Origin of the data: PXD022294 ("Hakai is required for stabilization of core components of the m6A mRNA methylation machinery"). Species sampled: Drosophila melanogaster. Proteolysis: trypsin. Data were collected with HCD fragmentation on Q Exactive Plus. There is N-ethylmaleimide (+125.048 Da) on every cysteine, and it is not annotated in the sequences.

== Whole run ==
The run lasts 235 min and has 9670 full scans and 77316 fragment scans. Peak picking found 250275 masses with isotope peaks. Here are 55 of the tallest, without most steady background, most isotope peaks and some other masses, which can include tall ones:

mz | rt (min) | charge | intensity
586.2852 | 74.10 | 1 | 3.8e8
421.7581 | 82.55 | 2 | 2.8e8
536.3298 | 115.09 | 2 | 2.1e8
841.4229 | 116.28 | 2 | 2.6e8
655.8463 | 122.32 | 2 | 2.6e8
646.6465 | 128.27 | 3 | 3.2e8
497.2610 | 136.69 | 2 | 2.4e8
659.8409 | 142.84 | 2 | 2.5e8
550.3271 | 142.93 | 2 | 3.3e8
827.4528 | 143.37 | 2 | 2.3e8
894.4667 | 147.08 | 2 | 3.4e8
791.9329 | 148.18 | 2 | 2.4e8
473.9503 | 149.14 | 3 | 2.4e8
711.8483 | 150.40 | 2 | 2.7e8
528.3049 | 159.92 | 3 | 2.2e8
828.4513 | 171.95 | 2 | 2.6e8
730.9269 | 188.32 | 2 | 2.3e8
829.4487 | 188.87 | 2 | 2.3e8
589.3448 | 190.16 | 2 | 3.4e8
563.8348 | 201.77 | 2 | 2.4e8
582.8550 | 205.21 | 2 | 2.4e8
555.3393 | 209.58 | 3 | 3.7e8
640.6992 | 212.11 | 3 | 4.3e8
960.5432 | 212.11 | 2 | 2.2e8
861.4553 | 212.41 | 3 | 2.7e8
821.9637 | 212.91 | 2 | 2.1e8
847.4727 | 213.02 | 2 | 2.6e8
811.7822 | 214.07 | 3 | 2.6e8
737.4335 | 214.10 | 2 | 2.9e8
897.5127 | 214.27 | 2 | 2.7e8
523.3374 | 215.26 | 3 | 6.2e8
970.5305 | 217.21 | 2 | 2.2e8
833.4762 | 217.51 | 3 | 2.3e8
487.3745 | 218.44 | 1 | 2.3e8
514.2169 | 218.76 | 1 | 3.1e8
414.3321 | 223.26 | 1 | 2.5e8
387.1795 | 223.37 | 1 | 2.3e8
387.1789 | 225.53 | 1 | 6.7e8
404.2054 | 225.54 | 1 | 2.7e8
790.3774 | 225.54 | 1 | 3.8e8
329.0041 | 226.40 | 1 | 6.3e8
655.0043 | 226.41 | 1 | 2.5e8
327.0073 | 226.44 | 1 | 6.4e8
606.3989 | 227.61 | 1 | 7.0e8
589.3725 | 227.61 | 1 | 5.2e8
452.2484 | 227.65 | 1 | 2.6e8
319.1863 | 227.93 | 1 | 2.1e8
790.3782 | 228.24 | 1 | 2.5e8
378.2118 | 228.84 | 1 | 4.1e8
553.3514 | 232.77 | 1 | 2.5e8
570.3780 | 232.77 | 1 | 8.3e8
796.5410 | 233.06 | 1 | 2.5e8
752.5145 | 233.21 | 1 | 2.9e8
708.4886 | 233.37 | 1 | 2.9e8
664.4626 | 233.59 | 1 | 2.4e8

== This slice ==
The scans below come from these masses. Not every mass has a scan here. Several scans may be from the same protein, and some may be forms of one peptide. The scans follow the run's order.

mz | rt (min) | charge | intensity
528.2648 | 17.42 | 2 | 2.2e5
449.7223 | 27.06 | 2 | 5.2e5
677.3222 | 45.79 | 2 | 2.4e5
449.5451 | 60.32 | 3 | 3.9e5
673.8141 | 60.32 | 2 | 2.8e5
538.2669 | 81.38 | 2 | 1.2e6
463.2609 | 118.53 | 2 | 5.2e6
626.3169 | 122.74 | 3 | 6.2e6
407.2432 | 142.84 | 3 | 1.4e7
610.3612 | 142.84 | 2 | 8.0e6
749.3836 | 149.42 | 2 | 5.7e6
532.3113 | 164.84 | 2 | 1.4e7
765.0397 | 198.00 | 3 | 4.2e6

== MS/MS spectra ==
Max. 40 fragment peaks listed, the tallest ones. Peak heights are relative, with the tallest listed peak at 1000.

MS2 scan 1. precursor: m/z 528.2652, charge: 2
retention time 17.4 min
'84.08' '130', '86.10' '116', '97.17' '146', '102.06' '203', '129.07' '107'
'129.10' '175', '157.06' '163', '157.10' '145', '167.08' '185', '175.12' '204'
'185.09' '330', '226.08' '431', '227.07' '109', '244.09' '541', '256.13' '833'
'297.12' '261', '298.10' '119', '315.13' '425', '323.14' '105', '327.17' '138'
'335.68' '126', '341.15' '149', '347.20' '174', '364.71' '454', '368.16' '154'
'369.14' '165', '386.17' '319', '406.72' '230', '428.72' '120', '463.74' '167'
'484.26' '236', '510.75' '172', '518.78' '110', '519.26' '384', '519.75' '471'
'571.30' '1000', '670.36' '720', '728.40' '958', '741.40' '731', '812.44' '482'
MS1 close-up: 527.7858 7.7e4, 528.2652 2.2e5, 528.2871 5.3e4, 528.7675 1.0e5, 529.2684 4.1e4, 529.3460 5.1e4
Top candidate: unknown

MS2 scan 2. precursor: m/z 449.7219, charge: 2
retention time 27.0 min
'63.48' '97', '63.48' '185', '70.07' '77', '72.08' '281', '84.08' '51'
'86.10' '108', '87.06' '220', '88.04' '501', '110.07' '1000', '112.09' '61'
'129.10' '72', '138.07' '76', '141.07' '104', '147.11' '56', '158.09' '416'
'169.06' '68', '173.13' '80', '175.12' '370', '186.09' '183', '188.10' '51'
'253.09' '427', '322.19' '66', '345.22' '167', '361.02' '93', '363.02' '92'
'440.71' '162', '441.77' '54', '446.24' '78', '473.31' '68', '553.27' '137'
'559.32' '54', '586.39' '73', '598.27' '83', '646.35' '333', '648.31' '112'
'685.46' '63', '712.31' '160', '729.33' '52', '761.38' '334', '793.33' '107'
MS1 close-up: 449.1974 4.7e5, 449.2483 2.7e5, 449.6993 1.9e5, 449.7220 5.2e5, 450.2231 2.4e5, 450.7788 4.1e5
Top candidate: HDSLGVDR
Assignment confidence: 99%
From: Nucleosome-remodeling factor subunit NURF301 (E(bx), Q9W0T1)
Explained peaks:
| m/z | ion |
|---|---|
| 175.12 | y1 |
| 446.24 | y4 |
| 559.32 | y5 |
| 646.35 | y6 |
| 761.38 | y7 |
| 253.09 | b2 |
| 158.09 | y1-NH3 |
| 440.71 | prec-H2O^2+ |
| 72.08 | Imm-V |
| 86.10 | Imm-L/I |
| 88.04 | Imm-D |
| 110.07 | Imm-H |
| 112.09 | Imm-R-NH3 |

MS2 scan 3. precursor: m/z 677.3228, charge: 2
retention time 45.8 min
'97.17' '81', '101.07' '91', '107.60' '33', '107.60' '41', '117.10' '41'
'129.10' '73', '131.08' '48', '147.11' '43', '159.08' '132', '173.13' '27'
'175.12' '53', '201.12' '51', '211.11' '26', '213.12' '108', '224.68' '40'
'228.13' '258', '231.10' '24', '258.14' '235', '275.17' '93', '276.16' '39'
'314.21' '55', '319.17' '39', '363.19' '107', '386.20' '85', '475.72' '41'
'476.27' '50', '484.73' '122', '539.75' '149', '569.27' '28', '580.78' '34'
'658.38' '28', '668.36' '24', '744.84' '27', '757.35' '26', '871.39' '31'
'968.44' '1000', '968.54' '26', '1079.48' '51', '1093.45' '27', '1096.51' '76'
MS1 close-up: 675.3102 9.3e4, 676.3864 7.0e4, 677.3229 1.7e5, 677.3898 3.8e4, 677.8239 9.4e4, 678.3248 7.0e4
Top candidate: SAVQPNTSSYSGR
Assignment confidence: 99%
From: Nucleosome-remodeling factor subunit NURF301 (E(bx), Q9W0T1)
Explained peaks:
| m/z | ion |
|---|---|
| 175.12 | y1 |
| 319.17 | y3 |
| 569.27 | y5 |
| 757.35 | y7 |
| 871.39 | y8 |
| 968.44 | y9 |
| 484.73 | y9^2+ |
| 1096.51 | y10 |
| 159.08 | b2 |
| 258.14 | b3 |
| 386.20 | b4 |
| 475.72 | y9-H2O^2+ |
| 1079.48 | y10-NH3 |
| 539.75 | y10-H2O^2+ |
| 131.08 | a2 |
| 228.13 | internal-VQ |
| 101.07 | Imm-Q |

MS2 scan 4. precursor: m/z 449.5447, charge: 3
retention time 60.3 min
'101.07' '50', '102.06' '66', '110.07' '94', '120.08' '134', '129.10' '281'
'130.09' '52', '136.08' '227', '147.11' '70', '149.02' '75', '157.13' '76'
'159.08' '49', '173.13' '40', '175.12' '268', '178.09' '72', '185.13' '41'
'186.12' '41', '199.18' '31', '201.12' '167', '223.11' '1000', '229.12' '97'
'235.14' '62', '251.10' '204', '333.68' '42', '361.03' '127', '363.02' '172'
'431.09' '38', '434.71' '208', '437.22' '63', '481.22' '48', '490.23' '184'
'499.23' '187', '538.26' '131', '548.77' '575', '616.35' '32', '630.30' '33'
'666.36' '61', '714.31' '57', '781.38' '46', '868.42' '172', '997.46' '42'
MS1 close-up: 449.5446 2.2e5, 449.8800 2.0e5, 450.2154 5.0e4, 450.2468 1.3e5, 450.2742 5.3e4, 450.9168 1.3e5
Top candidate: SYVESDKTFDR
Assignment confidence: 99%
From: Nucleosome-remodeling factor subunit NURF301 (E(bx), Q9W0T1)
Explained peaks:
| m/z | ion |
|---|---|
| 175.12 | y1 |
| 437.22 | y3 |
| 538.26 | y4 |
| 666.36 | y5 |
| 333.68 | y5^2+ |
| 781.38 | y6 |
| 868.42 | y7 |
| 434.71 | y7^2+ |
| 997.46 | y8 |
| 499.23 | y8^2+ |
| 548.77 | y9^2+ |
| 630.30 | y10^2+ |
| 251.10 | b2 |
| 490.23 | y8-H2O^2+ |
| 223.11 | a2 |
| 201.12 | internal-VE-CO |
| 229.12 | internal-VE |
| 102.06 | Imm-E |
| 120.08 | Imm-F |
| 136.08 | Imm-Y |

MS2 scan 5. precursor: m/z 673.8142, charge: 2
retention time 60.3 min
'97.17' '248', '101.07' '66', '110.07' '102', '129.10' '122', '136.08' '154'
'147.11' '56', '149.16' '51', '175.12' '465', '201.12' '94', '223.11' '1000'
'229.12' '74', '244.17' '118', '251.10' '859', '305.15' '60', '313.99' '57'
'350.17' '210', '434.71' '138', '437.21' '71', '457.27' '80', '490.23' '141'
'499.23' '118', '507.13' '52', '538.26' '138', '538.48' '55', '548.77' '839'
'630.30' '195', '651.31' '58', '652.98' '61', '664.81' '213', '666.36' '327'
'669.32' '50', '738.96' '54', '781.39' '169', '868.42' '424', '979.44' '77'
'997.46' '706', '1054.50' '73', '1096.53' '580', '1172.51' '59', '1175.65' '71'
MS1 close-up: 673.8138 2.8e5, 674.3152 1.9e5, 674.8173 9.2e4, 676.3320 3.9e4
Same neutral mass as scan 4, in a different charge state and at about the same time. Recurring here: scan 4's y5, y6, y7, y7^2+, y8, y8^2+, y9^2+ and y10^2+.
Top candidate: SYVESDKTFDR
Assignment confidence: 99%
From: Nucleosome-remodeling factor subunit NURF301 (E(bx), Q9W0T1)
Explained peaks:
| m/z | ion |
|---|---|
| 175.12 | y1 |
| 437.21 | y3 |
| 538.26 | y4 |
| 666.36 | y5 |
| 781.39 | y6 |
| 868.42 | y7 |
| 434.71 | y7^2+ |
| 997.46 | y8 |
| 499.23 | y8^2+ |
| 1096.53 | y9 |
| 548.77 | y9^2+ |
| 630.30 | y10^2+ |
| 251.10 | b2 |
| 350.17 | b3 |
| 1172.51 | b10 |
| 979.44 | y8-H2O |
| 490.23 | y8-H2O^2+ |
| 223.11 | a2 |
| 664.81 | prec-H2O^2+ |
| 201.12 | internal-VE-CO |
| 229.12 | internal-VE |
| 136.08 | Imm-Y |

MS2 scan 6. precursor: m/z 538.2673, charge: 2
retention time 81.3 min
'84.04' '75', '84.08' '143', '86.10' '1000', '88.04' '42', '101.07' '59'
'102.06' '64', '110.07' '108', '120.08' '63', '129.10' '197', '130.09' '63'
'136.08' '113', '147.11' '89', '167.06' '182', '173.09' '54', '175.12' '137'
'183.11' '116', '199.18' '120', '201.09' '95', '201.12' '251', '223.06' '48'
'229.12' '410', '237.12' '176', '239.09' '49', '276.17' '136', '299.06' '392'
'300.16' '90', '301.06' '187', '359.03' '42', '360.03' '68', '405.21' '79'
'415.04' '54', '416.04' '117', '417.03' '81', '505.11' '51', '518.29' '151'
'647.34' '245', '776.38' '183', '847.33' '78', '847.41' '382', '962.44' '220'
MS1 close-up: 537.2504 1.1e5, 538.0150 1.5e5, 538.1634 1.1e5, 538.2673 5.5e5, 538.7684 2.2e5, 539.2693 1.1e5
Top candidate: LDAEELETR
Assignment confidence: 99%
From: Nucleosome-remodeling factor subunit NURF301 (E(bx), Q9W0T1)
Explained peaks:
| m/z | ion |
|---|---|
| 175.12 | y1 |
| 276.17 | y2 |
| 405.21 | y3 |
| 518.29 | y4 |
| 647.34 | y5 |
| 776.38 | y6 |
| 847.41 | y7 |
| 962.44 | y8 |
| 229.12 | b2 |
| 300.16 | b3 |
| 201.12 | a2 |
| 173.09 | internal-AE-CO |
| 201.09 | internal-AE |
| 84.04 | Imm-E-H2O |
| 86.10 | Imm-L/I |
| 88.04 | Imm-D |
| 102.06 | Imm-E |

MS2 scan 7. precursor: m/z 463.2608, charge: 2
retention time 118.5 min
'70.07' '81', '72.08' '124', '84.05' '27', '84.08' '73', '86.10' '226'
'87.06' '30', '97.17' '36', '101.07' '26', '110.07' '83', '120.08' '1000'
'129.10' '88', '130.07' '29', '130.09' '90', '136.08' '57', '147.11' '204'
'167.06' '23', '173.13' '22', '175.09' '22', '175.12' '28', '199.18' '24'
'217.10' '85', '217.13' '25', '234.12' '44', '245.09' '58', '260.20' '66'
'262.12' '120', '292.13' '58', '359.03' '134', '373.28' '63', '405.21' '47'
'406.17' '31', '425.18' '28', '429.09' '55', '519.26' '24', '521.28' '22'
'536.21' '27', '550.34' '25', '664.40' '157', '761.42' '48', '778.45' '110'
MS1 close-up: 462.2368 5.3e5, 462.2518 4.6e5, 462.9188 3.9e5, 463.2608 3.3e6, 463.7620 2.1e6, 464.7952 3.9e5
Top candidate: FNYQLLK
Assignment confidence: 99%
From: Nucleosome-remodeling factor subunit NURF301 (E(bx), Q9W0T1)
Explained peaks:
| m/z | ion |
|---|---|
| 147.11 | y1 |
| 260.20 | y2 |
| 373.28 | y3 |
| 664.40 | y5 |
| 778.45 | y6 |
| 262.12 | b2 |
| 425.18 | b3 |
| 129.10 | y1-H2O |
| 130.09 | y1-NH3 |
| 761.42 | y6-NH3 |
| 245.09 | b2-NH3 |
| 536.21 | b4-NH3 |
| 234.12 | a2 |
| 292.13 | internal-YQ |
| 405.21 | internal-YQL |
| 406.17 | internal-NYQ |
| 519.26 | internal-NYQL |
| 84.05 | Imm-Q-NH3 |
| 84.08 | Imm-K-NH3 |
| 86.10 | Imm-L/I |
| 87.06 | Imm-N |
| 101.07 | Imm-Q |
| 120.08 | Imm-F |
| 136.08 | Imm-Y |

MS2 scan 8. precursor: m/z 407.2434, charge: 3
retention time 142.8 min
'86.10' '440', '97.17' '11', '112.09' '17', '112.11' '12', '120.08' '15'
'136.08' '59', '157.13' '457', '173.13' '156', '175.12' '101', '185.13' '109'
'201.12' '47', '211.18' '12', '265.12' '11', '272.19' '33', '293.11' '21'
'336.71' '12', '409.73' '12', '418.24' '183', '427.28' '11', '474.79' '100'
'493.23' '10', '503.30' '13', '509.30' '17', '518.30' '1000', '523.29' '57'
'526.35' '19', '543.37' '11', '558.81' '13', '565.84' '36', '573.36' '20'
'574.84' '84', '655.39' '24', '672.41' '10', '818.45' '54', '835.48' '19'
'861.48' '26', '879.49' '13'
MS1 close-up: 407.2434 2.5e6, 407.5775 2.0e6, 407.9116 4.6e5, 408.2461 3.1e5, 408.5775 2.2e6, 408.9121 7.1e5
Top candidate: ALSIYEVLRR
Assignment confidence: 99%
From: Nucleosome-remodeling factor subunit NURF301 (E(bx), Q9W0T1)
Explained peaks:
| m/z | ion |
|---|---|
| 175.12 | y1 |
| 543.37 | y4 |
| 272.19 | y4^2+ |
| 672.41 | y5 |
| 336.71 | y5^2+ |
| 835.48 | y6 |
| 418.24 | y6^2+ |
| 474.79 | y7^2+ |
| 518.30 | y8^2+ |
| 574.84 | y9^2+ |
| 185.13 | b2 |
| 427.28 | y3-NH3 |
| 526.35 | y4-NH3 |
| 655.39 | y5-NH3 |
| 818.45 | y6-NH3 |
| 409.73 | y6-NH3^2+ |
| 509.30 | y8-H2O^2+ |
| 565.84 | y9-H2O^2+ |
| 157.13 | a2 |
| 173.13 | internal-LS-CO |
| 201.12 | internal-LS |
| 265.12 | internal-YE-CO |
| 293.11 | internal-YE |
| 493.23 | internal-SIYE |
| 86.10 | Imm-L/I |
| 112.09 | Imm-R-NH3 |
| 136.08 | Imm-Y |

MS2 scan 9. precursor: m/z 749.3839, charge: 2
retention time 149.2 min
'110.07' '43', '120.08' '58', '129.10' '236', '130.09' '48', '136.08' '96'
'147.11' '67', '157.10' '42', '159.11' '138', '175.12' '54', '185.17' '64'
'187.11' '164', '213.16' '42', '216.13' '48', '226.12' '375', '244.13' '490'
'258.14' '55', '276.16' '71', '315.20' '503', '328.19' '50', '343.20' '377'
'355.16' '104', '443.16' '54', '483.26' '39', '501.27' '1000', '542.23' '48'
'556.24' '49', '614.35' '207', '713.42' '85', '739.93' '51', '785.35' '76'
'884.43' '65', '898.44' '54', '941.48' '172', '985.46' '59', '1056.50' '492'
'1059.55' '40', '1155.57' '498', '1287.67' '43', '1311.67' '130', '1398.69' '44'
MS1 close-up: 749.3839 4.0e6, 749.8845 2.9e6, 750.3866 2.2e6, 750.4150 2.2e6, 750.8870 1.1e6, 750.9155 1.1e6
Top candidate: VSGVVDCVLPQEK
Assignment confidence: 99%
From: Nucleosome-remodeling factor subunit NURF301 (E(bx), Q9W0T1)
Explained peaks:
| m/z | ion |
|---|---|
| 147.11 | y1 |
| 276.16 | y2 |
| 501.27 | y4 |
| 614.35 | y5 |
| 713.42 | y6 |
| 941.48 | y7 |
| 1056.50 | y8 |
| 1155.57 | y9 |
| 1311.67 | y11 |
| 1398.69 | y12 |
| 187.11 | b2 |
| 244.13 | b3 |
| 343.20 | b4 |
| 785.35 | b7 |
| 129.10 | y1-H2O |
| 130.09 | y1-NH3 |
| 258.14 | y2-H2O |
| 483.26 | y4-H2O |
| 226.12 | b3-H2O |
| 159.11 | a2 |
| 216.13 | a3 |
| 315.20 | a4 |
| 157.10 | internal-GV |
| 185.17 | internal-VL-CO |
| 213.16 | internal-VL |
| 355.16 | internal-PQE |
| 443.16 | internal-VDC |
| 542.23 | internal-VVDC |
| 556.24 | internal-DCVL |

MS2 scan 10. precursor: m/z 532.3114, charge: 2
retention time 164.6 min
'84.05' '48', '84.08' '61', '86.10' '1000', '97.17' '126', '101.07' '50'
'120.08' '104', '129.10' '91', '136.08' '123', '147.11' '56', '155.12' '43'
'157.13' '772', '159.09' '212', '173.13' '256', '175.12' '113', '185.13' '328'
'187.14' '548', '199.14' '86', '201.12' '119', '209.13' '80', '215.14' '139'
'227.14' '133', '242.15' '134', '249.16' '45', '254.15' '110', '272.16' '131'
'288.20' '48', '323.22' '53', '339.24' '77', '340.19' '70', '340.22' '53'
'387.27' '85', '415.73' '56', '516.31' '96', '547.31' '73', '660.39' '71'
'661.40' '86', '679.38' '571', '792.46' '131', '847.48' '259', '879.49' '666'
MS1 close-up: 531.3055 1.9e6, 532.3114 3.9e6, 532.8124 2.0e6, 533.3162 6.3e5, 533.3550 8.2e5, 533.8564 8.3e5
Against scan 8, this peptide measures about 156.10 Da lighter. Recurring here: that scan's b2 and y1. Shifted by that mass, divided by the ion's charge: scan 8's y4 to 387.27 (y3 here), y5 to 516.31 (y4 here), y6 to 679.38 (y5 here), y6^2+ to 340.19 (y5^2+ here).
Top candidate: ALSIYEVLR
Assignment confidence: 99%
From: Nucleosome-remodeling factor subunit NURF301 (E(bx), Q9W0T1)
Explained peaks:
| m/z | ion |
|---|---|
| 175.12 | y1 |
| 288.20 | y2 |
| 387.27 | y3 |
| 516.31 | y4 |
| 679.38 | y5 |
| 340.19 | y5^2+ |
| 792.46 | y6 |
| 879.49 | y7 |
| 185.13 | b2 |
| 272.16 | b3 |
| 254.15 | b3-H2O |
| 157.13 | a2 |
| 173.13 | internal-LS-CO |
| 201.12 | internal-LS |
| 84.05 | Imm-E-H2O |
| 86.10 | Imm-L/I |
| 136.08 | Imm-Y |

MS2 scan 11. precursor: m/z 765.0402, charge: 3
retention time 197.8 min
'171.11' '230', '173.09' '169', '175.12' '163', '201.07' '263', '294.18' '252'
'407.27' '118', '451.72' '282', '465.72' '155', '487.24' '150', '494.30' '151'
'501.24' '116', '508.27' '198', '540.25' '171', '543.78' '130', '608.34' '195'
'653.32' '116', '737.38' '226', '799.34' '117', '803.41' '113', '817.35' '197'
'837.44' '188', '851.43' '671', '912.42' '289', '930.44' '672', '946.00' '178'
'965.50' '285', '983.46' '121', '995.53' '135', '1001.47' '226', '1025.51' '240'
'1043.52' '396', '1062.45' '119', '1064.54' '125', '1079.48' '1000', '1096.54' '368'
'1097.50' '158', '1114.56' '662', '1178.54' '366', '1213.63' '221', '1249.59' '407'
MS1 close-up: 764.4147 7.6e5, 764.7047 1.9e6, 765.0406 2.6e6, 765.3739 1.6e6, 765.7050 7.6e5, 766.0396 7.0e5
Top candidate: unassigned

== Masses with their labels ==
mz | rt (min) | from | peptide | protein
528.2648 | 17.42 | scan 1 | not assigned | -
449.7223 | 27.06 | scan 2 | HDSLGVDR | E(bx)
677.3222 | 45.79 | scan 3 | SAVQPNTSSYSGR | E(bx)
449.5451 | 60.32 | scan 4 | SYVESDKTFDR | E(bx)
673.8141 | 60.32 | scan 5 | SYVESDKTFDR | E(bx)
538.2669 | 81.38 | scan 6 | LDAEELETR | E(bx)
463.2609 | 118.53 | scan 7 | FNYQLLK | E(bx)
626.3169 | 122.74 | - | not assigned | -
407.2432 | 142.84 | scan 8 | ALSIYEVLRR | E(bx)
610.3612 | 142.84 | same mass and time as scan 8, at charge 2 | ALSIYEVLRR | E(bx)
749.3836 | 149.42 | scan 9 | VSGVVDCVLPQEK | E(bx)
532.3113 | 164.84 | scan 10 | ALSIYEVLR | E(bx)
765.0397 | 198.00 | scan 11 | not assigned | -

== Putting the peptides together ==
- Scans 2, 3, 4, 5, 6, 7, 8, 9 and 10: 8 peptides of Nucleosome-remodeling factor subunit NURF301 (E(bx), Q9W0T1). These scans cover residues 24-30, 83-95, 194-203, 280-290, 388-400, 407-414 and 452-460 of its 2669 residues.